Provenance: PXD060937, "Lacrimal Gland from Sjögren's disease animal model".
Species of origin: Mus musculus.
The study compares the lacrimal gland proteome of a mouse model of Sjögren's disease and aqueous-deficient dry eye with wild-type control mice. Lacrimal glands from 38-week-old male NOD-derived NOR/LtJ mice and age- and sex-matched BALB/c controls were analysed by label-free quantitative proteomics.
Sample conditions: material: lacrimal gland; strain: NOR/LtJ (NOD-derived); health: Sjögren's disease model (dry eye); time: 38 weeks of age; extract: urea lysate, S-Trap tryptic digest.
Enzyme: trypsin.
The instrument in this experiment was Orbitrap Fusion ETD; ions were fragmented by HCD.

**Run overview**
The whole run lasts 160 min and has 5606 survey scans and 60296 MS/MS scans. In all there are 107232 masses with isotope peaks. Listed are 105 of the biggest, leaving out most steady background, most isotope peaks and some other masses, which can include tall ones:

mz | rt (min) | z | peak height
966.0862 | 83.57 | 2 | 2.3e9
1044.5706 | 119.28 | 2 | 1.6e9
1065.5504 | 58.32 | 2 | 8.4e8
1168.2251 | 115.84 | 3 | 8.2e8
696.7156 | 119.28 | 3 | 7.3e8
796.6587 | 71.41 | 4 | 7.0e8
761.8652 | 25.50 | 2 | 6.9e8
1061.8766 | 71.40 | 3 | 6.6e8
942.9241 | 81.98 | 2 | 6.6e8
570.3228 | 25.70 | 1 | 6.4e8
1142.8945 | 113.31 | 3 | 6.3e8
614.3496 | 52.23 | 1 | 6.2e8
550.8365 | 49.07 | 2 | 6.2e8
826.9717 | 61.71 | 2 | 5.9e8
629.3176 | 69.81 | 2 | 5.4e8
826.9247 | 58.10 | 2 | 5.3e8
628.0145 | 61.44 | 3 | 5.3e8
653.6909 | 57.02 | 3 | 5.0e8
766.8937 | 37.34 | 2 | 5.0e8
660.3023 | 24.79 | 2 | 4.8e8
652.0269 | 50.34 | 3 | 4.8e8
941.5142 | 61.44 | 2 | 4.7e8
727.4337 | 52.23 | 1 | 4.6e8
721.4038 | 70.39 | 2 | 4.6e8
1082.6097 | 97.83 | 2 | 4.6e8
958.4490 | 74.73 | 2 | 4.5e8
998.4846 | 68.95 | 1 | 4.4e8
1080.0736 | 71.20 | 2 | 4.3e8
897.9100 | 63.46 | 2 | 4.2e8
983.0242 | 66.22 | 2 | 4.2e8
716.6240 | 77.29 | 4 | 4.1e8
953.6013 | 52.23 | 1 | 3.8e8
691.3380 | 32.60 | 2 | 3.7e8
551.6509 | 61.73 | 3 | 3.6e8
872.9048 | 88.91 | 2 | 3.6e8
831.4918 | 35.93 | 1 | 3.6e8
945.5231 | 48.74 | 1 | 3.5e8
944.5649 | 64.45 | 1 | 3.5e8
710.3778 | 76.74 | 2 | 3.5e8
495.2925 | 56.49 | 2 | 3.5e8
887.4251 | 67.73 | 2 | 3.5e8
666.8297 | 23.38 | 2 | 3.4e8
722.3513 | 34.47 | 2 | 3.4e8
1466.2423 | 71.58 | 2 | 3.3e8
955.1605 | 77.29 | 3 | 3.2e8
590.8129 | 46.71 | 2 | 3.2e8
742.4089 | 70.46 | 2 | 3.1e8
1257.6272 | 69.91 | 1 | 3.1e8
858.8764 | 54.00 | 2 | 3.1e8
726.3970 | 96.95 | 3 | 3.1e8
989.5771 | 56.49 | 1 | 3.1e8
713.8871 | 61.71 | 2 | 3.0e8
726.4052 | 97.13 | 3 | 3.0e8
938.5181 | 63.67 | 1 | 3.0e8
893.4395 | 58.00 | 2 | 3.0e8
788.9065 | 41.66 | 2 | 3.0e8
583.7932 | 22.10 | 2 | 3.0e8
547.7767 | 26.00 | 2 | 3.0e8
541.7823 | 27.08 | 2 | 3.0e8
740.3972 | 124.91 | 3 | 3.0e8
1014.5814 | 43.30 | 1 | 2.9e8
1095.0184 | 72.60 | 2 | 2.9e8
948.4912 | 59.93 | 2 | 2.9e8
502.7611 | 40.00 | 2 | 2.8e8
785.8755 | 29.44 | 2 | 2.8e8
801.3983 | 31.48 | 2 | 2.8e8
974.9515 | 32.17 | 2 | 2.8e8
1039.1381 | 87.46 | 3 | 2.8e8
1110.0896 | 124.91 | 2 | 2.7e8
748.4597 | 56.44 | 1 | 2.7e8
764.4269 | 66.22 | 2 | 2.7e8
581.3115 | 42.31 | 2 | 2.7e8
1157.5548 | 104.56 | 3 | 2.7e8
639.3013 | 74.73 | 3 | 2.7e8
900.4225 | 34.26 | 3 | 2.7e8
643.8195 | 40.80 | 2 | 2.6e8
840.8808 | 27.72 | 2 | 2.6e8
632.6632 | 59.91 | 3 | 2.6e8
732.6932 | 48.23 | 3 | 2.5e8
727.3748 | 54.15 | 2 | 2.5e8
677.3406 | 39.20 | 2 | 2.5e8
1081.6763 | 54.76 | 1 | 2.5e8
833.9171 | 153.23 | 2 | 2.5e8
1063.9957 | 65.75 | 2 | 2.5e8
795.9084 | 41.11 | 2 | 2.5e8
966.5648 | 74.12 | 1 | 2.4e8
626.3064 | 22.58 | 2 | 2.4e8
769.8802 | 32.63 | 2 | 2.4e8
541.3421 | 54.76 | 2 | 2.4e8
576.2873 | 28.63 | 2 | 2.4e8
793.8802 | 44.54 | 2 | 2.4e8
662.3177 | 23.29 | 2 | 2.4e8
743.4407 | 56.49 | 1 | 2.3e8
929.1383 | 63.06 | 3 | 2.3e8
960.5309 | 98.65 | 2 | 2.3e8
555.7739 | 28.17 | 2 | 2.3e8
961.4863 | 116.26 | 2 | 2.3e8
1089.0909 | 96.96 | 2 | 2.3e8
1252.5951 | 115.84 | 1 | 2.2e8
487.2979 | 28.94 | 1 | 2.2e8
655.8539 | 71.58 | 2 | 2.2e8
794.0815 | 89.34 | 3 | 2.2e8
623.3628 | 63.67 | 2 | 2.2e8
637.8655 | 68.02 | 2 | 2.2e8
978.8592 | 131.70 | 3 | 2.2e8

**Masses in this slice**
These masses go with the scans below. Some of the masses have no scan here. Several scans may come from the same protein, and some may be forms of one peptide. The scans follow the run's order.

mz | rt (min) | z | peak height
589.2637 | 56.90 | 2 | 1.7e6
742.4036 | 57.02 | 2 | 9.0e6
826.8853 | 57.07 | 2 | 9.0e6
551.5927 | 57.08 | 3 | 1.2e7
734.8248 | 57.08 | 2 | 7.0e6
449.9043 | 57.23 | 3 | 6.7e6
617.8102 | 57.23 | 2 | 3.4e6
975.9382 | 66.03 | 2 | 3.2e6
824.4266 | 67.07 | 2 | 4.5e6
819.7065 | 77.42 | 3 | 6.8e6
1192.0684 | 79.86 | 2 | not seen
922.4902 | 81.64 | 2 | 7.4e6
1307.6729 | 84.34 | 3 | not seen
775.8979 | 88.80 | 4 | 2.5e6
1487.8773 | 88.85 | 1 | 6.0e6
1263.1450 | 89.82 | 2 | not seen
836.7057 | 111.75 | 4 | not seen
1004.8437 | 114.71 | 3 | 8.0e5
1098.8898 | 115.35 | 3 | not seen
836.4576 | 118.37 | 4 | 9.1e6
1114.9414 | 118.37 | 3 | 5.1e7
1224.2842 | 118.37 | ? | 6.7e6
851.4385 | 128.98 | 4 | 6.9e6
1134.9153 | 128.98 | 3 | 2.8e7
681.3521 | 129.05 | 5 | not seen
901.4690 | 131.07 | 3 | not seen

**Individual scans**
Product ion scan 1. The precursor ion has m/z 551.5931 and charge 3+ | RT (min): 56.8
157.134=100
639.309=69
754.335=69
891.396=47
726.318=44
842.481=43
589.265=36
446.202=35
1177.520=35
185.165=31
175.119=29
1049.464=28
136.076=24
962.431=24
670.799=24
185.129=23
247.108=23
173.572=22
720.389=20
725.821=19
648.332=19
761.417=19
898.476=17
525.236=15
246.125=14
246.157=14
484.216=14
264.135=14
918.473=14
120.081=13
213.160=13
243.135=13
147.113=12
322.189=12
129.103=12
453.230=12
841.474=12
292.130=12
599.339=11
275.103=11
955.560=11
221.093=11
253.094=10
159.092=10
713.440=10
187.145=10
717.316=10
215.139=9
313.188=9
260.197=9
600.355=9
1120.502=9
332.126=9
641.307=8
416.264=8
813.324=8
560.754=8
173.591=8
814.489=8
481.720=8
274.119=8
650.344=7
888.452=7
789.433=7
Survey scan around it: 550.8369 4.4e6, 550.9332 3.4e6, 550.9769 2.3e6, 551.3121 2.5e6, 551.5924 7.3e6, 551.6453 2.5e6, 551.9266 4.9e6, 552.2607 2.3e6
Plausible peptides:
* AIQYGASAHDWMFR (99%)
Protein: Branched-chain-amino-acid aminotransferase, mitochondrial (Bcat2, O35855)
Ions assigned: y1 = 175.119 | y2 = 322.189 | y3 = 453.230 | y4 = 639.309 | y5 = 754.335 | y6 = 891.396 | y6(2+) = 446.202 | y7 = 962.431 | y7(2+) = 481.720 | y8 = 1049.464 | y8(2+) = 525.236 | y9 = 1120.502 | y9(2+) = 560.754 | y10 = 1177.520 | y10(2+) = 589.265 | y11(2+) = 670.799 | b2 = 185.129 | b3 = 313.188 | y12-18(2+) = 725.821 | y12-17(2+) = 726.318 | a2 = 157.134 | int. YG = 221.093 | int. HD = 253.094 | int. QY-28 = 264.135 | int. QY = 292.130 | F immonium = 120.081 | Y immonium = 136.076 | W immonium = 159.092

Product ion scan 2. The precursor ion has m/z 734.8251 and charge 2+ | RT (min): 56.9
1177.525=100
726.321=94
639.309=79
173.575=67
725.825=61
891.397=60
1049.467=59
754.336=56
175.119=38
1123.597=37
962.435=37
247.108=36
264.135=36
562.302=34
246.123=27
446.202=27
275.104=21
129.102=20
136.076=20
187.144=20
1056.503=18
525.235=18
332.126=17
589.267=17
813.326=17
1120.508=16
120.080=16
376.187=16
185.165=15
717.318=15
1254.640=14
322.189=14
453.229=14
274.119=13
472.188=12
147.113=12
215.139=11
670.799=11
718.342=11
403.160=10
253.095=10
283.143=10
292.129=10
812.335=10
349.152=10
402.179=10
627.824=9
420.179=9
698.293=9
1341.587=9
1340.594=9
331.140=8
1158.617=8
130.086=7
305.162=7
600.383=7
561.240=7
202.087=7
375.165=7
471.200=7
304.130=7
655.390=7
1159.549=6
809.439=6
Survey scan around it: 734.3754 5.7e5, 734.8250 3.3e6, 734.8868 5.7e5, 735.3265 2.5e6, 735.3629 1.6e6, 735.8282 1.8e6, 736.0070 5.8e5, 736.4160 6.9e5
Relative to scan 1, this peptide measures about 184.12 Da lighter. The two peak together, so the shorter may have broken off the longer in the ion source. Recurring here: that scan's y6(2+), y7, y8, y8(2+), y9, y10, y10(2+) and y11(2+).
Plausible peptides:
* QYGASAHDWMFR (99%)
Protein: Branched-chain-amino-acid aminotransferase, mitochondrial (Bcat2, O35855)
Ions assigned: y1 = 175.119 | y2 = 322.189 | y3 = 453.229 | y4 = 639.309 | y5 = 754.336 | y6 = 891.397 | y6(2+) = 446.202 | y7 = 962.435 | y8 = 1049.467 | y8(2+) = 525.235 | y9 = 1120.508 | y10 = 1177.525 | y10(2+) = 589.267 | y11 = 1340.594 | y11(2+) = 670.799 | b2 = 292.129 | b3 = 349.152 | y2-17 = 305.162 | b2-18 = 274.119 | b2-17 = 275.104 | b3-18 = 331.140 | b3-17 = 332.126 | b4-18 = 402.179 | b4-17 = 403.160 | b7-17 = 698.293 | b8-18 = 812.335 | b8-17 = 813.326 | a2 = 264.135 | prec-18(2+) = 725.825 | prec-17(2+) = 726.321 | int. HD = 253.095 | F immonium = 120.080 | Y immonium = 136.076 | y11 isotope = 1341.587

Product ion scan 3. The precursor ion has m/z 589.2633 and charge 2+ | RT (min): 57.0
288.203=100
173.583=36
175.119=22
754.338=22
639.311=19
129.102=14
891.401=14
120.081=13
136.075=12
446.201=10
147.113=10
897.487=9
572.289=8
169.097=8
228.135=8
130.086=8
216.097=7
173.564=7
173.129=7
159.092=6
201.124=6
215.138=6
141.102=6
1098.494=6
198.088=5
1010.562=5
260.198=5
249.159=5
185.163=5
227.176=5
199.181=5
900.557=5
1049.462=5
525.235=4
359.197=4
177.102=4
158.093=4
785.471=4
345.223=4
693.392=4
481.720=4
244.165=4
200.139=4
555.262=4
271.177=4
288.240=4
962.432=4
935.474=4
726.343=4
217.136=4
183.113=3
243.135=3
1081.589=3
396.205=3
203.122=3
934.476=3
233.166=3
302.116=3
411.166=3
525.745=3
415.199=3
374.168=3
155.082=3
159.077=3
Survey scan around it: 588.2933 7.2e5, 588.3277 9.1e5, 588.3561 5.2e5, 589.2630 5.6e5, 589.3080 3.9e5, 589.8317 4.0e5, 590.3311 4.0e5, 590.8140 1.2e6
Compared with scan 2, this peptide measures about 291.12 Da lighter. The peaks in common include that scan's y1, y4, y5, y6, y6(2+), y7, y8 and y8(2+).
Plausible peptides:
* GASAHDWMFR (99%)
Protein: Branched-chain-amino-acid aminotransferase, mitochondrial (Bcat2, O35855)
Ions assigned: y1 = 175.119 | y4 = 639.311 | y5 = 754.338 | y6 = 891.401 | y6(2+) = 446.201 | y7 = 962.432 | y7(2+) = 481.720 | y8 = 1049.462 | y8(2+) = 525.235 | b3 = 216.097 | y1-17 = 158.093 | b3-18 = 198.088 | int. SAHD = 411.166 | F immonium = 120.081 | W immonium = 159.092

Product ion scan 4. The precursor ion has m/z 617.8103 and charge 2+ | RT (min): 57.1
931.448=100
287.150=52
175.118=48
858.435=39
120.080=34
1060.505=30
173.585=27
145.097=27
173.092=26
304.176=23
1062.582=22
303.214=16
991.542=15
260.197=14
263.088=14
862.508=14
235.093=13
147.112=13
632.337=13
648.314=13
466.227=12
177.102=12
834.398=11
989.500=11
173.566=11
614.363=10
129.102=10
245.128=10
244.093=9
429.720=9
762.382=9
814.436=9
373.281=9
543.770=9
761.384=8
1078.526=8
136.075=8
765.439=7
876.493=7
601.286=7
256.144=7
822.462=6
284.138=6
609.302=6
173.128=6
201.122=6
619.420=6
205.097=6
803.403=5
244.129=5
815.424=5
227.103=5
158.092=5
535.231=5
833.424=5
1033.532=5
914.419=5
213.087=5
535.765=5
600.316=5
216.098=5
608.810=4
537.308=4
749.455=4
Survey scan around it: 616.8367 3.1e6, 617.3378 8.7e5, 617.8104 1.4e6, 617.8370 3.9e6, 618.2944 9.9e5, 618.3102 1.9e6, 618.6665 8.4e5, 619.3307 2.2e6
Plausible peptides:
* FRPWLNMDR (99%)
Protein: Branched-chain-amino-acid aminotransferase, mitochondrial (Bcat2, O35855)
Ions assigned: y1 = 175.118 | y4 = 535.231 | y5 = 648.314 | y6 = 834.398 | y7 = 931.448 | y7(2+) = 466.227 | b2 = 304.176 | b6 = 814.436 | b8 = 1060.505 | y1-17 = 158.092 | y7-17 = 914.419 | y8-17(2+) = 535.765 | b2-17 = 287.150 | prec-18(2+) = 608.810 | prec-17(2+) = 609.302 | int. PW-28 = 256.144 | int. PW = 284.138 | F immonium = 120.080

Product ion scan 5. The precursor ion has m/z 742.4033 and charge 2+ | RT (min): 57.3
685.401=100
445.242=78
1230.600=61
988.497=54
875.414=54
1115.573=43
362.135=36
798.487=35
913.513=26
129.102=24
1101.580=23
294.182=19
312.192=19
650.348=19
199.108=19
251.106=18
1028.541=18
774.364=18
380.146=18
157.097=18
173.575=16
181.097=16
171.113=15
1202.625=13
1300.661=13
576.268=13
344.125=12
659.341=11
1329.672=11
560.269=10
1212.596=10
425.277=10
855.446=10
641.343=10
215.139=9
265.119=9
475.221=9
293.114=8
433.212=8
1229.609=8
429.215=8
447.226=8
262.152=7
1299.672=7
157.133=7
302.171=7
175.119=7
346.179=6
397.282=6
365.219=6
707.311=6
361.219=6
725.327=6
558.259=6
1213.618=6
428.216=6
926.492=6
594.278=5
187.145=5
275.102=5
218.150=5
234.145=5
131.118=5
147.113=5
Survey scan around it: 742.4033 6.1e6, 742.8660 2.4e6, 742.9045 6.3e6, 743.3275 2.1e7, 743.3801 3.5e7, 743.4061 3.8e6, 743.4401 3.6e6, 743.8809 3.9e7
Plausible peptides:
* LAPTILTDVDPNSK (99%)
Protein: Aldehyde dehydrogenase family 3 member A2 (Aldh3a2, P47740)
Ions assigned: y1 = 147.113 | y2 = 234.145 | y4 = 445.242 | y5 = 560.269 | y6 = 659.341 | y7 = 774.364 | y8 = 875.414 | y9 = 988.497 | y10 = 1101.580 | y11 = 1202.625 | y12 = 1299.672 | y12(2+) = 650.348 | y1-18 = 129.102 | y4-17 = 428.216 | y12-18(2+) = 641.343 | b4-18 = 365.219 | a2 = 157.133 | int. PTI-18 = 294.182 | int. PTI = 312.192 | int. PTIL = 425.277

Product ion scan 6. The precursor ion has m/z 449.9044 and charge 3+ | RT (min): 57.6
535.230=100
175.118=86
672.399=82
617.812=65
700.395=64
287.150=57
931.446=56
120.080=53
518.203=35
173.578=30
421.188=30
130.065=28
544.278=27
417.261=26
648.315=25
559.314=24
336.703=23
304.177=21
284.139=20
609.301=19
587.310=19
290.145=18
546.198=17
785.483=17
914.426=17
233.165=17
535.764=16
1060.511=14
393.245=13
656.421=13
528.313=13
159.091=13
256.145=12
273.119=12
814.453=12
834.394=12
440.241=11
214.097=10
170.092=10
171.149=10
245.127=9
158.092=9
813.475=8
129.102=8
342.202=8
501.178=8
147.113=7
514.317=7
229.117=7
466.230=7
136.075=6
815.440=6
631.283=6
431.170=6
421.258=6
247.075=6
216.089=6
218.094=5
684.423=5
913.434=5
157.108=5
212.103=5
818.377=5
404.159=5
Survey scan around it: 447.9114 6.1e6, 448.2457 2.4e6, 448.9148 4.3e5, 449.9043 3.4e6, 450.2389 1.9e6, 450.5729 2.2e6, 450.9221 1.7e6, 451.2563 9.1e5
Compared with scan 4, this peptide measures about 113.09 Da heavier. The two peak together, so the shorter may have broken off the longer in the ion source. Recurring here: that scan's y1, y4, y5, y6, y7 and y7(2+). Shifted by that mass: scan 4's b2 to 417.261 (b3 here).
Plausible peptides:
* LFRPWLNMDR (99%)
Protein: Branched-chain-amino-acid aminotransferase, mitochondrial (Bcat2, O35855)
Ions assigned: y1 = 175.118 | y2 = 290.145 | y3 = 421.188 | y4 = 535.230 | y5 = 648.315 | y6 = 834.394 | y7 = 931.446 | y7(2+) = 466.230 | y8(2+) = 544.278 | y9(2+) = 617.812 | b3 = 417.261 | b4 = 514.317 | b5 = 700.395 | b6 = 813.475 | y1-18 = 157.108 | y1-17 = 158.092 | y2-17 = 273.119 | y3-17 = 404.159 | y4-17 = 518.203 | y5-17 = 631.283 | y7-18 = 913.434 | y7-17 = 914.426 | y8-17(2+) = 535.764 | y9-17(2+) = 609.301 | a2 = 233.165 | a5 = 672.399 | a6 = 785.483 | int. MD = 247.075 | int. PW-28 = 256.145 | int. PW = 284.139 | int. FR = 304.177 | int. RPW = 440.241 | int. FRPW = 587.310 | F immonium = 120.080 | W immonium = 159.091

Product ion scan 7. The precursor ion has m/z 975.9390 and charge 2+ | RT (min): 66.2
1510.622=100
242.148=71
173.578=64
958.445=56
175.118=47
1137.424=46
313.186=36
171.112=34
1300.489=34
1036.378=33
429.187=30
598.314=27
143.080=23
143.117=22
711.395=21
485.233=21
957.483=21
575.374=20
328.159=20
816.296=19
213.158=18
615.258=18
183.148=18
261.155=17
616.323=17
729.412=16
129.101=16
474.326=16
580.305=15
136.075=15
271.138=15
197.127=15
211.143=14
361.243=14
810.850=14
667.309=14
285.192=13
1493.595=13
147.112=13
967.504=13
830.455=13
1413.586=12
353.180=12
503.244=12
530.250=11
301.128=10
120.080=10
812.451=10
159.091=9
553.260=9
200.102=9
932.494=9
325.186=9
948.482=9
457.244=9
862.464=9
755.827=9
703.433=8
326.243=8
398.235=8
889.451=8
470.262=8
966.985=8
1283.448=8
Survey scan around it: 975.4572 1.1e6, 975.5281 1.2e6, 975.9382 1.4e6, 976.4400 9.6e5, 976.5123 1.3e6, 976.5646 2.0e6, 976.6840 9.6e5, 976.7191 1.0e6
Plausible peptides:
* GIAAQPLYTGYC(mmts)NYENK (99%)
Protein: Beta-hexosaminidase subunit beta (Hexb, P20060)
Ions assigned: y1 = 147.112 | y2 = 261.155 | y4 = 553.260 | y5 = 667.309 | y6 = 816.296 | y8 = 1036.378 | y9 = 1137.424 | y10 = 1300.489 | y11 = 1413.586 | y12 = 1510.622 | b2 = 171.112 | b3 = 242.148 | b4 = 313.186 | y1-18 = 129.101 | y10-17 = 1283.448 | y12-17 = 1493.595 | y13-18(2+) = 810.850 | a2 = 143.117 | a4 = 285.192 | int. AA = 143.080 | int. PL-28 = 183.148 | int. AQ = 200.102 | int. PL = 211.143 | int. AAQ = 271.138 | Y immonium = 136.075

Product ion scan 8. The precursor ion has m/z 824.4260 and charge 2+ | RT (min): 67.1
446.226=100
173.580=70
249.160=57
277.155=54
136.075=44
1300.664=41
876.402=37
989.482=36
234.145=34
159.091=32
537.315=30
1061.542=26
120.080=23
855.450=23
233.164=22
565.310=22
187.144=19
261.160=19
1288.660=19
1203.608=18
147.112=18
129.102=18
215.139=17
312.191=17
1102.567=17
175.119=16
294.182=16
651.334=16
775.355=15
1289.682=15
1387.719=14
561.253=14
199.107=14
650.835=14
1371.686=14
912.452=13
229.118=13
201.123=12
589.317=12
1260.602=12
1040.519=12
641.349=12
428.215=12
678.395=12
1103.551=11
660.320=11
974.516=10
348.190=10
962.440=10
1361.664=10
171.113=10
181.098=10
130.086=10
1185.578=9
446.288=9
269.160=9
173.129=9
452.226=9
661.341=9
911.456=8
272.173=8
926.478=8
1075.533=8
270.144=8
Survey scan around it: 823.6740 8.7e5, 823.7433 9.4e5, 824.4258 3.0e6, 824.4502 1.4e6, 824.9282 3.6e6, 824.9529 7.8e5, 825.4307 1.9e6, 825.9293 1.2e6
Plausible peptides:
* YLAPTILTDVDPN(deam)SK (98%)
Protein: Aldehyde dehydrogenase family 3 member A2 (Aldh3a2, P47740)
Ions assigned: y1 = 147.112 | y2 = 234.145 | y4 = 446.226 | y5 = 561.253 | y6 = 660.320 | y7 = 775.355 | y8 = 876.402 | y9 = 989.482 | y10 = 1102.567 | y11 = 1203.608 | y12 = 1300.664 | y12(2+) = 650.835 | y13 = 1371.686 | b2 = 277.155 | b3 = 348.190 | y1-18 = 129.102 | y1-17 = 130.086 | y4-18 = 428.215 | a2 = 249.160 | int. PT-28 = 171.113 | int. PT-18 = 181.098 | int. TI-28 = 187.144 | int. PT = 199.107 | int. TI = 215.139 | int. APT = 270.144 | int. PTI-18 = 294.182 | int. PTI = 312.191 | int. PTILTD = 641.349 | Y immonium = 136.075 | y12(2+) isotope = 651.334

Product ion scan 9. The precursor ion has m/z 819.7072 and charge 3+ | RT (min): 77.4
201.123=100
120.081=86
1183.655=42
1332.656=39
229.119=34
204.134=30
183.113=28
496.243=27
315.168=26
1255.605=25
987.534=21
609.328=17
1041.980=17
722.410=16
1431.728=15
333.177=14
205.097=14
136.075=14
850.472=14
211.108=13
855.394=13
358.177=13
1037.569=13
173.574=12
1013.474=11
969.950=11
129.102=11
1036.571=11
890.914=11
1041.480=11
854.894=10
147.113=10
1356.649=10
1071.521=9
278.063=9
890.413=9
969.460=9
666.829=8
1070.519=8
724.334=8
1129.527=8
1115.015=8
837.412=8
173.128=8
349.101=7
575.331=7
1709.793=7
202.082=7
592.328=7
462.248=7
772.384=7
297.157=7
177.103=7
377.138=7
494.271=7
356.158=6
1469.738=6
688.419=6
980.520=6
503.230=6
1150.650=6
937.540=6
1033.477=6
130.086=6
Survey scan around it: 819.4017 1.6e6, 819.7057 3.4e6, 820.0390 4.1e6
Plausible peptides:
* EVFGSGTAC(mmts)QVC(mmts)PVHQILYEGK (99%)
Protein: Branched-chain-amino-acid aminotransferase, mitochondrial (Bcat2, O35855)
Ions assigned: y1 = 147.113 | y2 = 204.134 | y3 = 333.177 | y4 = 496.243 | y5 = 609.328 | y6 = 722.410 | y7 = 850.472 | y8 = 987.534 | y8(2+) = 494.271 | y10 = 1183.655 | y10(2+) = 592.328 | y11 = 1332.656 | y11(2+) = 666.829 | y12 = 1431.728 | y14(2+) = 854.894 | y15(2+) = 890.413 | y17(2+) = 969.460 | y19(2+) = 1041.480 | y20(2+) = 1115.015 | b2 = 229.119 | y1-18 = 129.102 | y1-17 = 130.086 | y3-18 = 315.168 | b2-18 = 211.108 | b3-18 = 358.177 | a2 = 201.123 | int. FG-28 = 177.103 | int. GSG = 202.082 | int. FG = 205.097 | int. C(mmts)Q = 278.063 | int. AC(mmts)Q = 349.101 | int. PVHQ = 462.248 | int. PVHQI = 575.331 | int. PVHQIL = 688.419 | F immonium = 120.081 | Y immonium = 136.075 | y14(2+) isotope = 855.394 | y15(2+) isotope = 890.914 | y19(2+) isotope = 1041.980

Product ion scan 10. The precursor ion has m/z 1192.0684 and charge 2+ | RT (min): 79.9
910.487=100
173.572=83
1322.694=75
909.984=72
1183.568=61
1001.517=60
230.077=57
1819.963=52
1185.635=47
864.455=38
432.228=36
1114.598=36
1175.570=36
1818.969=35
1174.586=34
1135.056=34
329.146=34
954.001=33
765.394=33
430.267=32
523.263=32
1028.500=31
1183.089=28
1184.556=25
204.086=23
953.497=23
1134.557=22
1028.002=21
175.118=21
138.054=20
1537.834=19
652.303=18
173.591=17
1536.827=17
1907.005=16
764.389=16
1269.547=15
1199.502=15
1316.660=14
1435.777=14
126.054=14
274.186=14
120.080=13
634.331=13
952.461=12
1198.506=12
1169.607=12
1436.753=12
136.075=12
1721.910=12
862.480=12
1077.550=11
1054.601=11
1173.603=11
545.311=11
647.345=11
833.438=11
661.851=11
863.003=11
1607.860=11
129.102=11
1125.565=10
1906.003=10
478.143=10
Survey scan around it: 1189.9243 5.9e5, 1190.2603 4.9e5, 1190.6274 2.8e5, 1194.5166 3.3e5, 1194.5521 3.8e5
Plausible peptides:
* DNVC(mmts)SPGGATIHALHVLESGGFR (99%)
Protein: Pyrroline-5-carboxylate reductase 1, mitochondrial (Pycr1, Q922W5)
Ions assigned: y1 = 175.118 | y5 = 523.263 | y6 = 652.303 | y7 = 765.394 | y8 = 864.455 | y9 = 1001.517 | y10 = 1114.598 | y11 = 1185.635 | y12 = 1322.694 | y12(2+) = 661.851 | y13 = 1435.777 | y14 = 1536.827 | y15 = 1607.860 | y17 = 1721.910 | y18 = 1818.969 | y18(2+) = 909.984 | y19 = 1906.003 | y19(2+) = 953.497 | y20(2+) = 1028.002 | y22(2+) = 1134.557 | b2 = 230.077 | b3 = 329.146 | b4 = 478.143 | b12 = 1198.506 | b13 = 1269.547 | y22-18(2+) = 1125.565 | prec-17(2+) = 1183.568 | F immonium = 120.080 | y18(2+) isotope = 910.487 | y19(2+) isotope = 954.001 | y20(2+) isotope = 1028.500 | y22(2+) isotope = 1135.056 | b12 isotope = 1199.502 | y14 isotope = 1537.834 | y18 isotope = 1819.963 | y19 isotope = 1907.005

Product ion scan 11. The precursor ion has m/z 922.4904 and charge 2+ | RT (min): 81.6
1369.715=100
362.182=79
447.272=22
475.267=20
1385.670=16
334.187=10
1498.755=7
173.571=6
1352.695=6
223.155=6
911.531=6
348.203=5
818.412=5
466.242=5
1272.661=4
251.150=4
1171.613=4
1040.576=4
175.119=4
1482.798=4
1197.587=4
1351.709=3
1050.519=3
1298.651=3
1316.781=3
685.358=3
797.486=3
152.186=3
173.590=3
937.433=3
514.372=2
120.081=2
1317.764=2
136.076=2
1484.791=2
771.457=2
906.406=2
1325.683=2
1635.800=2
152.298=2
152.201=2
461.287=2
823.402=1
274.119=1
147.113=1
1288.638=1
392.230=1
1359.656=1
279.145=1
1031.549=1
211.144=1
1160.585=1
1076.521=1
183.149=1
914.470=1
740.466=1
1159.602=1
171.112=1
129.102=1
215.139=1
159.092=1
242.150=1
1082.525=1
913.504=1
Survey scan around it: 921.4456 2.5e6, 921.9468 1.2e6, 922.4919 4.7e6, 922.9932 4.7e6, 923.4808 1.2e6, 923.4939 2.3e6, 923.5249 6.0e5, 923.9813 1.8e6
Plausible peptides:
* (pyro)-QLHIPTMENGPELILR (99%)
Protein: Branched-chain-amino-acid aminotransferase, mitochondrial (Bcat2, O35855)
Ions assigned: y1 = 175.119 | y4 = 514.372 | y6 = 740.466 | y7 = 797.486 | y8 = 911.531 | y9 = 1040.576 | y10 = 1171.613 | y11 = 1272.661 | y12 = 1369.715 | y12(2+) = 685.358 | y13 = 1482.798 | b3 = 362.182 | b4 = 475.267 | y12-18 = 1351.709 | y12-17 = 1352.695 | a3 = 334.187 | a4 = 447.272 | int. IP-28 = 183.149 | int. IP = 211.144 | int. LH-28 = 223.155 | int. LH = 251.150 | int. HIP = 348.203 | int. LHIP = 461.287

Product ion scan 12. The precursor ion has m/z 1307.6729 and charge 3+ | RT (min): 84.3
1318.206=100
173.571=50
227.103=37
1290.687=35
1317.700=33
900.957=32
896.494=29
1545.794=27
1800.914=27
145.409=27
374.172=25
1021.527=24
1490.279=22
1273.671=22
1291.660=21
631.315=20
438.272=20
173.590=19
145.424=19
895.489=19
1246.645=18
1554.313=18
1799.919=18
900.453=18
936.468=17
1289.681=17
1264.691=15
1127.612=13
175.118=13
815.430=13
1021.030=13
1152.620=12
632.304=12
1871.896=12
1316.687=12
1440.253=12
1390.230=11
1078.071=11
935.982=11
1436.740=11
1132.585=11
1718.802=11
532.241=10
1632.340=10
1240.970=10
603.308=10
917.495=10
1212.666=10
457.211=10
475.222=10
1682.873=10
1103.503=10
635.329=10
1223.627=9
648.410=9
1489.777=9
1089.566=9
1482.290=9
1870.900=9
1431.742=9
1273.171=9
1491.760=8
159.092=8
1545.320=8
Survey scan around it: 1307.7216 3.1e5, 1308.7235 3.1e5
Plausible peptides:
* ALPEFTGVQTQDPNAVVIGLAPEHFHYQLLNQAFR (90%)
Protein: Haloacid dehalogenase-like hydrolase domain-containing protein 2 (Hdhd2, Q3UGR5)
Ions assigned: y1 = 175.118 | y5 = 635.329 | y9 = 1152.620 | y10 = 1289.681 | y11 = 1436.740 | y14 = 1799.919 | y14(2+) = 900.453 | y15 = 1870.900 | y15(2+) = 935.982 | y17(2+) = 1021.030 | y23(2+) = 1317.700 | y26(2+) = 1489.777 | b8 = 815.430 | b25(2+) = 1316.687 | y14(2+) isotope = 900.957 | y17(2+) isotope = 1021.527 | y23(2+) isotope = 1318.206 | y26(2+) isotope = 1490.279 | y14 isotope = 1800.914 | y15 isotope = 1871.896

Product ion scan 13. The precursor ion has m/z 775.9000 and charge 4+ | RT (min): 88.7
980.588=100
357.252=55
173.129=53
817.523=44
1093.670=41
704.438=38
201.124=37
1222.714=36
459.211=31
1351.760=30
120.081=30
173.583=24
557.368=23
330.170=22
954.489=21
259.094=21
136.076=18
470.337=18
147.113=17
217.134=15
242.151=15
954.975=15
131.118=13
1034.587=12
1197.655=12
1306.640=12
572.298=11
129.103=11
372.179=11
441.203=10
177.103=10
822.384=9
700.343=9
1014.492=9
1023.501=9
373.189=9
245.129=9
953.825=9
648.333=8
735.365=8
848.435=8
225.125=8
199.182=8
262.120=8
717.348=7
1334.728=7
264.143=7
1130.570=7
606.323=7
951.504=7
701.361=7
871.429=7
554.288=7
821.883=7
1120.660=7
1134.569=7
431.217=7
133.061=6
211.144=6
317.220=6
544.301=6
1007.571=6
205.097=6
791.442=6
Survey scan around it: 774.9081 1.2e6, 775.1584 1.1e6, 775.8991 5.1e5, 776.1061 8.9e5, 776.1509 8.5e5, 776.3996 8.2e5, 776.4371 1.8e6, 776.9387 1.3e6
Plausible peptides:
* IQPFQNLTLHPAC(mmts)SGLHYSLQLFEGLK (90%)
Protein: Branched-chain-amino-acid aminotransferase, mitochondrial (Bcat2, O35855)
Ions assigned: y1 = 147.113 | y3 = 317.220 | y9 = 1034.587 | y10 = 1197.655 | y11 = 1334.728 | y17(2+) = 954.975 | y18(2+) = 1023.501 | y20(2+) = 1130.570 | y25(3+) = 953.825 | b2 = 242.151 | y1-18 = 129.103 | y18-18(2+) = 1014.492 | b2-17 = 225.125 | F immonium = 120.081 | Y immonium = 136.076
Another precursor seems to contribute: SLEEIYLFSLPIK/2 at m/z 776.44, with b2 = 201.124 | b3 = 330.170 | y3 = 357.252 | b4 = 459.211 | y4 = 470.337 | y5 = 557.368 | b5 = 572.298 | y6 = 704.438 | y7 = 817.523 | y8 = 980.588 | y9 = 1093.670 | y10 = 1222.714 | y11 = 1351.760

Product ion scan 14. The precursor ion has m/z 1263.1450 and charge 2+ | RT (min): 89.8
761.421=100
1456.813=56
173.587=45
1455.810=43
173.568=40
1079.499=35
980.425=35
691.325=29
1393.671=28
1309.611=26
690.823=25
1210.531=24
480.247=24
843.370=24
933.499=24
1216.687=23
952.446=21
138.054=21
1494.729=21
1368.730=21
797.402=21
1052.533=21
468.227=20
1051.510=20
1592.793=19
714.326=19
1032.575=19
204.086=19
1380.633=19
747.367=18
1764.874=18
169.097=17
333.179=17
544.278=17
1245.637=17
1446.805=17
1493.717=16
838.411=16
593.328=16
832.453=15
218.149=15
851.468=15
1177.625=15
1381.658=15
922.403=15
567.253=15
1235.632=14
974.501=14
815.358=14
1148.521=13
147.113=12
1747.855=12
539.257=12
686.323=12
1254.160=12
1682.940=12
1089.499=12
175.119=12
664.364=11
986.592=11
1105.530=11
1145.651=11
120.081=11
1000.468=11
Plausible peptides:
* GDLSGHFEHVMVALVTAPALFDAK (99%)
Protein: Annexin A3 (Anxa3, O35639)
Ions assigned: y1 = 147.113 | y2 = 218.149 | y3 = 333.179 | y4 = 480.247 | y5 = 593.328 | y6 = 664.364 | y7 = 761.421 | y8 = 832.453 | y9 = 933.499 | y10 = 1032.575 | y11 = 1145.651 | y12 = 1216.687 | y14 = 1446.805 | y16 = 1682.940 | b6 = 567.253 | b7 = 714.326 | b8 = 843.370 | b9 = 980.425 | b10 = 1079.499 | b11 = 1210.531 | b12 = 1309.611 | b13 = 1380.633 | b13(2+) = 690.823 | b14 = 1493.717 | b14(2+) = 747.367 | b15 = 1592.793 | b17 = 1764.874 | b16-18(2+) = 838.411 | a6 = 539.257 | a7 = 686.323 | prec-18(2+) = 1254.160 | int. AP = 169.097 | int. PALFD = 544.278 | F immonium = 120.081 | b13(2+) isotope = 691.325 | b14 isotope = 1494.729

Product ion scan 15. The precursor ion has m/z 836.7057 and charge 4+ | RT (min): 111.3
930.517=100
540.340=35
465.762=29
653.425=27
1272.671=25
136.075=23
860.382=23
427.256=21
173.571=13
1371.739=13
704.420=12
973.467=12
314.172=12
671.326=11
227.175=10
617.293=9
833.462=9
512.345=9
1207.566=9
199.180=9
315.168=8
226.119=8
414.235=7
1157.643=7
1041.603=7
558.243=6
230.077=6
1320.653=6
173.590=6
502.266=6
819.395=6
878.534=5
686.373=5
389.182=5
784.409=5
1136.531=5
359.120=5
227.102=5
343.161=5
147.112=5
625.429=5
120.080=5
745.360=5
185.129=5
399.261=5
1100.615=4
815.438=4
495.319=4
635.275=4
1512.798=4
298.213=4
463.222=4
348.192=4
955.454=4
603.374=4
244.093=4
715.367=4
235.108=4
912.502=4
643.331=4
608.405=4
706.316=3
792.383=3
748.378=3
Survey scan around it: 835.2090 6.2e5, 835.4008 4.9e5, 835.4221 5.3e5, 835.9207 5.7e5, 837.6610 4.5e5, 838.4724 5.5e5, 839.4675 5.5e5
Plausible peptides:
* ILAELLPQYLDQDLYAIVN(deam)GGIPETTELLK (99%)
Protein: Aldehyde dehydrogenase family 3 member A2 (Aldh3a2, P47740)
Ions assigned: y1 = 147.112 | y5 = 603.374 | y6 = 704.420 | y7 = 833.462 | y8 = 930.517 | y8(2+) = 465.762 | y10 = 1100.615 | y11 = 1157.643 | y12 = 1272.671 | y13 = 1371.739 | y13(2+) = 686.373 | b2 = 227.175 | b3 = 298.213 | b4 = 427.256 | b5 = 540.340 | b6 = 653.425 | b8 = 878.534 | b9 = 1041.603 | b13 = 1512.798 | y8-18 = 912.502 | a2 = 199.180 | a4 = 399.261 | a5 = 512.345 | a6 = 625.429 | int. LA = 185.129 | int. PQ = 226.119 | int. PE = 227.102 | int. N(deam)GG = 230.077 | int. YA = 235.108 | int. DQ = 244.093 | int. LAE = 314.172 | int. N(deam)GGI = 343.161 | int. LYA = 348.192 | int. DQD = 359.120 | int. PQY = 389.182 | int. DLYA = 463.222 | int. LPQY = 502.266 | int. PETTE = 558.243 | int. PQYLD = 617.293 | int. PETTEL = 671.326 | Y immonium = 136.075

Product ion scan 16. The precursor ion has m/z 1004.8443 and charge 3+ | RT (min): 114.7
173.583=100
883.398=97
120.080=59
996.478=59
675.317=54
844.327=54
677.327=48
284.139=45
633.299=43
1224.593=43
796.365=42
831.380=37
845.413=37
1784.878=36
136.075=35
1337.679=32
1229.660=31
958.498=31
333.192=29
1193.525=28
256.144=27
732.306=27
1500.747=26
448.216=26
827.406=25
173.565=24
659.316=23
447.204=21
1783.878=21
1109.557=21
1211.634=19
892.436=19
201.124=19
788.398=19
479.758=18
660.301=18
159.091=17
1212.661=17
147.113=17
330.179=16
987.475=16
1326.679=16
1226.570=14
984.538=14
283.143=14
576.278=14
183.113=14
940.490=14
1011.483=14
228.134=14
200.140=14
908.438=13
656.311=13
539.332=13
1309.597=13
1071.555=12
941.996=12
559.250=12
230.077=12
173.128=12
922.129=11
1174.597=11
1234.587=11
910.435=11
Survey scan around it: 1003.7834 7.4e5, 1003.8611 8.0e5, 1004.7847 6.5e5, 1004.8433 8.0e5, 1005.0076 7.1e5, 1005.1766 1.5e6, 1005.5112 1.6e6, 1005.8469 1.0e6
Plausible peptides:
* QVTGSGFPAILSAPWYLDLISYGQDWK (99%)
Protein: Beta-hexosaminidase subunit beta (Hexb, P20060)
Ions assigned: y1 = 147.113 | y2 = 333.192 | y3 = 448.216 | y4 = 576.278 | y5 = 633.299 | y6 = 796.365 | y7 = 883.398 | y8 = 996.478 | y9 = 1109.557 | y10 = 1224.593 | y11 = 1337.679 | y12 = 1500.747 | y14 = 1783.878 | y14(2+) = 892.436 | b2 = 228.134 | b7 = 677.327 | b9 = 845.413 | b10 = 958.498 | b13 = 1229.660 | y4-17 = 559.250 | b7-18 = 659.316 | b7-17 = 660.301 | b9-18 = 827.406 | b10-18 = 940.490 | b13-18 = 1211.634 | a2 = 200.140 | int. VT-28 = 173.128 | int. VT-18 = 183.113 | int. VT = 201.124 | int. PW-28 = 256.144 | int. PW = 284.139 | int. PWY = 447.204 | int. PWYLD = 675.317 | int. PWYLDL = 788.398 | F immonium = 120.080 | Y immonium = 136.075 | W immonium = 159.091 | y14 isotope = 1784.878

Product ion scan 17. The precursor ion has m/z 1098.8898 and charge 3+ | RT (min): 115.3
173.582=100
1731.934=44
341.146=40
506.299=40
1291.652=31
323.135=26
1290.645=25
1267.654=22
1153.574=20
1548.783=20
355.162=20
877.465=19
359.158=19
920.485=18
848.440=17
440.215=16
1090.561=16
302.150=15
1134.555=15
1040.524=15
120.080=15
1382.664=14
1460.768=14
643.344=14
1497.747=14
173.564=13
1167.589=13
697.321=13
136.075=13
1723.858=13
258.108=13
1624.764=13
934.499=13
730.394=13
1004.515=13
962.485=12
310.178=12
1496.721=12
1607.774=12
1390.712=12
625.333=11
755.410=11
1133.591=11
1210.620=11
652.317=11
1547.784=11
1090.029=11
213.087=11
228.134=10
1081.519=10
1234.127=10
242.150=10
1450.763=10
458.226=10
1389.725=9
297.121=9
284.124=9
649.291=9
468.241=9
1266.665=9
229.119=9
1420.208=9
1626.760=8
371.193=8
Plausible peptides:
* ETQVQELMGLVETLVQNN(deam)GGLYFSHPVYK (85%)
* anything else (15%)
Protein: GTPase, IMAP family member 7 (Gimap7, Q8R379)
Ions assigned: y2 = 310.178 | y4 = 506.299 | y6 = 730.394 | y7 = 877.465 | y8 = 1040.524 | y10 = 1210.620 | y11 = 1267.654 | y12 = 1382.664 | y13 = 1496.721 | y14 = 1624.764 | y15 = 1723.858 | y22(2+) = 1234.127 | y23(2+) = 1290.645 | b3 = 359.158 | b4 = 458.226 | y11-18(2+) = 625.333 | y14-17 = 1607.774 | b2-18 = 213.087 | b3-18 = 341.146 | b4-18 = 440.215 | b6-18 = 697.321 | int. GGL = 228.134 | int. QEL = 371.193 | F immonium = 120.080 | Y immonium = 136.075

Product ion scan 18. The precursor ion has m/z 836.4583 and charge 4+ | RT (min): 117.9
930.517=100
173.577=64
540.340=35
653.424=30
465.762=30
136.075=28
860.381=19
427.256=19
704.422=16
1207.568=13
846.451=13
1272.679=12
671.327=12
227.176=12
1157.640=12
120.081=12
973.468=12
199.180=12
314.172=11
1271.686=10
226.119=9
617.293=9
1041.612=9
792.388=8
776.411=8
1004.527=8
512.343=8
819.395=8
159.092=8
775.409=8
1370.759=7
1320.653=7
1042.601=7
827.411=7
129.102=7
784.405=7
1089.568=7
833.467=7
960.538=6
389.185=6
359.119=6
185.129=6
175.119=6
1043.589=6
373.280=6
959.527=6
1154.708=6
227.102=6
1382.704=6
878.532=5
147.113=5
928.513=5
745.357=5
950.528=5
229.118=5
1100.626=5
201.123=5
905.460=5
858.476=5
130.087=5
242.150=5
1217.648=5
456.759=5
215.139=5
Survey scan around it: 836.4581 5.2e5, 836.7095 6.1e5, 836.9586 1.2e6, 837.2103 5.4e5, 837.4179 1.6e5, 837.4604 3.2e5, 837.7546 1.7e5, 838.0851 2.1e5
Compared with scan 15, this peptide measures about 0.99 Da lighter. Shared peaks include scan 15's b9, y1, y6, y7, y8, y8(2+), y10 and y11. Shifted by that mass: scan 15's y12 to 1271.686, y13 to 1370.759.
Plausible peptides:
* ILAELLPQYLDQDLYAIVNGGIPETTELLK (99%)
Protein: Aldehyde dehydrogenase family 3 member A2 (Aldh3a2, P47740)
Ions assigned: y1 = 147.113 | y3 = 373.280 | y6 = 704.422 | y7 = 833.467 | y8 = 930.517 | y8(2+) = 465.762 | y9 = 1043.589 | y10 = 1100.626 | y11 = 1157.640 | y12 = 1271.686 | y13 = 1370.759 | b2 = 227.176 | b4 = 427.256 | b5 = 540.340 | b6 = 653.424 | b8 = 878.532 | b9 = 1041.612 | y1-18 = 129.102 | y1-17 = 130.087 | y8-18(2+) = 456.759 | a2 = 199.180 | a5 = 512.343 | int. LA = 185.129 | int. LD-28 = 201.123 | int. PQ = 226.119 | int. PE = 227.102 | int. LD = 229.118 | int. LAE = 314.172 | int. DQD = 359.119 | int. PQY = 389.185 | int. PQYLD = 617.293 | int. PETTEL = 671.327 | int. PQYLDQ = 745.357 | Y immonium = 136.075 | y12 isotope = 1272.679

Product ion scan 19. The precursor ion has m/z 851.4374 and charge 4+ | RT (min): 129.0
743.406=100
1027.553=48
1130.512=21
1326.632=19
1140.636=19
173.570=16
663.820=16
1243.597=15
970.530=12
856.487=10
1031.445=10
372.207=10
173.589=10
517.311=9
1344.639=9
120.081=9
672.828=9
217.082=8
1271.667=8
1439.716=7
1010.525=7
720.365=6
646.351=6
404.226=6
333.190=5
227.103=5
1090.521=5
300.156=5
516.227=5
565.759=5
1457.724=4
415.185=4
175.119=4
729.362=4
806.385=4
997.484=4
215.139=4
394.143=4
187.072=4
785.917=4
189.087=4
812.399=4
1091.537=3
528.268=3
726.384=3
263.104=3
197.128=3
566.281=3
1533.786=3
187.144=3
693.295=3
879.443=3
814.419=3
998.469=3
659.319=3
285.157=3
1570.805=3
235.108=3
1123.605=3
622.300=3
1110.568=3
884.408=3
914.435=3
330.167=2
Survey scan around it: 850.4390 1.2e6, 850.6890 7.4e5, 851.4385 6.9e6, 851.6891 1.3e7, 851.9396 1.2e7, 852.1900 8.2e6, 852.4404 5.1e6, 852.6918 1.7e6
Plausible peptides:
* SELNAYSHEVITILGEIDFMLGNLPELASAR (99%)
Protein: Aldehyde dehydrogenase family 3 member A2 (Aldh3a2, P47740)
Ions assigned: y1 = 175.119 | y3 = 333.190 | y4 = 404.226 | y5 = 517.311 | y6 = 646.351 | y7 = 743.406 | y7(2+) = 372.207 | y8 = 856.487 | y9 = 970.530 | y10 = 1027.553 | y11 = 1140.636 | y12 = 1271.667 | y14 = 1533.786 | b2 = 217.082 | b3 = 330.167 | b9 = 1031.445 | b9(2+) = 516.227 | b10 = 1130.512 | b10(2+) = 565.759 | b11 = 1243.597 | b11(2+) = 622.300 | b12 = 1344.639 | b12(2+) = 672.828 | b13 = 1457.724 | b13(2+) = 729.362 | b14 = 1570.805 | b14(2+) = 785.917 | b15(2+) = 814.419 | y7-17 = 726.384 | y10-17 = 1010.525 | y11-17 = 1123.605 | y16-18(2+) = 879.443 | b12-18 = 1326.632 | b12-18(2+) = 663.820 | b13-18 = 1439.716 | b13-18(2+) = 720.365 | a2 = 189.087 | int. GE = 187.072 | int. IT-28 = 187.144 | int. IT-18 = 197.128 | int. IT = 215.139 | int. PE = 227.103 | int. AY = 235.108 | int. DF = 263.104 | int. LGN = 285.157 | int. LGE = 300.156 | int. DFM = 394.143 | int. GEID = 415.185 | F immonium = 120.081

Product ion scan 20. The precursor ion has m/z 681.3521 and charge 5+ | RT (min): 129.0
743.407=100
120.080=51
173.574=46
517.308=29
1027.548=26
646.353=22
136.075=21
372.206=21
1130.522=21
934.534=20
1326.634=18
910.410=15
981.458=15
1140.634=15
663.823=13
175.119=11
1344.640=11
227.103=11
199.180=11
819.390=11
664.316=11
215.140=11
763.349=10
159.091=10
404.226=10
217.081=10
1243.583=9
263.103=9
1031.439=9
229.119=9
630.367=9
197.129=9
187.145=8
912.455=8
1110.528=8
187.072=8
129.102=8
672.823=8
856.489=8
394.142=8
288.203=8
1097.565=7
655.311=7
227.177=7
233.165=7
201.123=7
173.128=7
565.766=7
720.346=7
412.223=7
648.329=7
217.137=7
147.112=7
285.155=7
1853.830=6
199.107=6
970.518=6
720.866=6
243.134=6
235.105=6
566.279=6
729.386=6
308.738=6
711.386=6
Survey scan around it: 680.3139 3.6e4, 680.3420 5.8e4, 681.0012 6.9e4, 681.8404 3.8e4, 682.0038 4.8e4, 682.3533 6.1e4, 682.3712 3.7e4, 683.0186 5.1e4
Same neutral mass as scan 19, in a different charge state and at about the same time. The peaks in common include that scan's y5, y6, y7, y7(2+), y8, y9, y10 and y11.
Plausible peptides:
* SELNAYSHEVITILGEIDFMLGNLPELASAR (90%)
Protein: Aldehyde dehydrogenase family 3 member A2 (Aldh3a2, P47740)
Ions assigned: y1 = 175.119 | y4 = 404.226 | y5 = 517.308 | y6 = 646.353 | y7 = 743.407 | y7(2+) = 372.206 | y8 = 856.489 | y9 = 970.518 | y10 = 1027.548 | y11 = 1140.634 | b2 = 217.081 | b9 = 1031.439 | b10 = 1130.522 | b10(2+) = 565.766 | b11 = 1243.583 | b12 = 1344.640 | b12(2+) = 672.823 | b12-18 = 1326.634 | b12-18(2+) = 663.823 | b12-17(2+) = 664.316 | b13-17(2+) = 720.866 | int. GE = 187.072 | int. IT-28 = 187.145 | int. IT-18 = 197.129 | int. PE-28 = 199.107 | int. IL-28 = 199.180 | int. EV-28 = 201.123 | int. IT = 215.140 | int. PE = 227.103 | int. IL = 227.177 | int. EV = 229.119 | int. EL = 243.134 | int. DF = 263.103 | int. LGN = 285.155 | int. DFM = 394.142 | F immonium = 120.080 | Y immonium = 136.075

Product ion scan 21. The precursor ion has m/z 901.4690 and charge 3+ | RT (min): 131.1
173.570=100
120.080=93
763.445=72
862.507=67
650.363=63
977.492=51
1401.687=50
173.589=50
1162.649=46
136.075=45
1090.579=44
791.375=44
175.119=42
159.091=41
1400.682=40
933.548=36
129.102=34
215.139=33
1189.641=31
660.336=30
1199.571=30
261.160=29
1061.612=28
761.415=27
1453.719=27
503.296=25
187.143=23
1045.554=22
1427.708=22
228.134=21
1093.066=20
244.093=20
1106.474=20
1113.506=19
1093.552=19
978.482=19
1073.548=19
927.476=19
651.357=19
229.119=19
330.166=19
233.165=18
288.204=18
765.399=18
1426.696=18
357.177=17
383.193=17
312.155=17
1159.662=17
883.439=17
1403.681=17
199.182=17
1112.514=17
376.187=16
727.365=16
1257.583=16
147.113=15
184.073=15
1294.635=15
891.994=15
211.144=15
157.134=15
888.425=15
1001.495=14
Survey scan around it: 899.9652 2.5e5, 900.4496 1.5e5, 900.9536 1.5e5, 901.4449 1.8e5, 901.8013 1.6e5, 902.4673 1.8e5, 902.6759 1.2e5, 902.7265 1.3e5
Plausible peptides:
* LDTLC(mmts)DLYETLTITQAVIFINTR (45%)
* LDTLC(mmts)DLYETLTITQAVIFLNTR (45%)
Protein: Eukaryotic initiation factor 4A-I (Eif4a1, P60843) (or a close relative)
Ions assigned for the leading candidate: y1 = 175.119 | y4 = 503.296 | y5 = 650.363 | y6 = 763.445 | y7 = 862.507 | y8 = 933.548 | y9 = 1061.612 | y10 = 1162.649 | b2 = 229.119 | b3 = 330.166 | b3-18 = 312.155 | F immonium = 120.080 | Y immonium = 136.075

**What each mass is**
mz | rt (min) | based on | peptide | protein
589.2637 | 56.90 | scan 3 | GASAHDWMFR | Bcat2
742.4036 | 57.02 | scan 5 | LAPTILTDVDPNSK | Aldh3a2
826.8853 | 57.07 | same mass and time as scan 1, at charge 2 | AIQYGASAHDWMFR | Bcat2
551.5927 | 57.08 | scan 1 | AIQYGASAHDWMFR | Bcat2
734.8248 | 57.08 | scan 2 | QYGASAHDWMFR | Bcat2
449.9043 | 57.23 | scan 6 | LFRPWLNMDR | Bcat2
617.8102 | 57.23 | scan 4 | FRPWLNMDR | Bcat2
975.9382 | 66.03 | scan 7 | GIAAQPLYTGYC(mmts)NYENK | Hexb
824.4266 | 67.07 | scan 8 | YLAPTILTDVDPN(deam)SK | Aldh3a2
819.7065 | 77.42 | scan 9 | EVFGSGTAC(mmts)QVC(mmts)PVHQILYEGK | Bcat2
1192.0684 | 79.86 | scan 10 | DNVC(mmts)SPGGATIHALHVLESGGFR | Pycr1
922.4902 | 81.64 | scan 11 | (pyro)-QLHIPTMENGPELILR | Bcat2
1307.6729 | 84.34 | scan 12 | ALPEFTGVQTQDPNAVVIGLAPEHFHYQLLNQAFR | Hdhd2
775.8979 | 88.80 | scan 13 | IQPFQNLTLHPAC(mmts)SGLHYSLQLFEGLK | Bcat2
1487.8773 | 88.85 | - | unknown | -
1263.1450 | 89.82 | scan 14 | GDLSGHFEHVMVALVTAPALFDAK | Anxa3
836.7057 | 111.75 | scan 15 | ILAELLPQYLDQDLYAIVN(deam)GGIPETTELLK | Aldh3a2
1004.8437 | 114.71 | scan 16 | QVTGSGFPAILSAPWYLDLISYGQDWK | Hexb
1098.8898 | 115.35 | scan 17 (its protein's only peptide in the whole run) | ETQVQELMGLVETLVQNN(deam)GGLYFSHPVYK | Gimap7 (rests on one peptide)
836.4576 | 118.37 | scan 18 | ILAELLPQYLDQDLYAIVNGGIPETTELLK | Aldh3a2
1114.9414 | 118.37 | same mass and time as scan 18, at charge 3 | ILAELLPQYLDQDLYAIVNGGIPETTELLK | Aldh3a2
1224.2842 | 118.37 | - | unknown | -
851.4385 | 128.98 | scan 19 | SELNAYSHEVITILGEIDFMLGNLPELASAR | Aldh3a2
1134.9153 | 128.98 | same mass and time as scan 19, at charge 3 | SELNAYSHEVITILGEIDFMLGNLPELASAR | Aldh3a2
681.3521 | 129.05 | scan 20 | SELNAYSHEVITILGEIDFMLGNLPELASAR | Aldh3a2
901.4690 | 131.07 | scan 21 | LDTLC(mmts)DLYETLTITQAVIFINTR (I or L uncertain) | Eif4a1 (or a close relative)

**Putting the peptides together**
- Scans 1, 2, 3, 4, 6, 9, 11 and 13: 8 peptides of Branched-chain-amino-acid aminotransferase, mitochondrial (Bcat2, O35855). These scans cover residues 81-107, 118-127, 335-372 and 379-392 of its 393 residues.
- Scans 5, 8, 15, 18, 19 and 20: 4 peptides of Aldehyde dehydrogenase family 3 member A2 (Aldh3a2, P47740). These scans cover residues 52-82, 146-175 and 312-326 of its 484 residues.
- Scans 7 and 16: 2 peptides of Beta-hexosaminidase subunit beta (Hexb, P20060). These scans cover residues 414-440 and 519-535 of its 536 residues.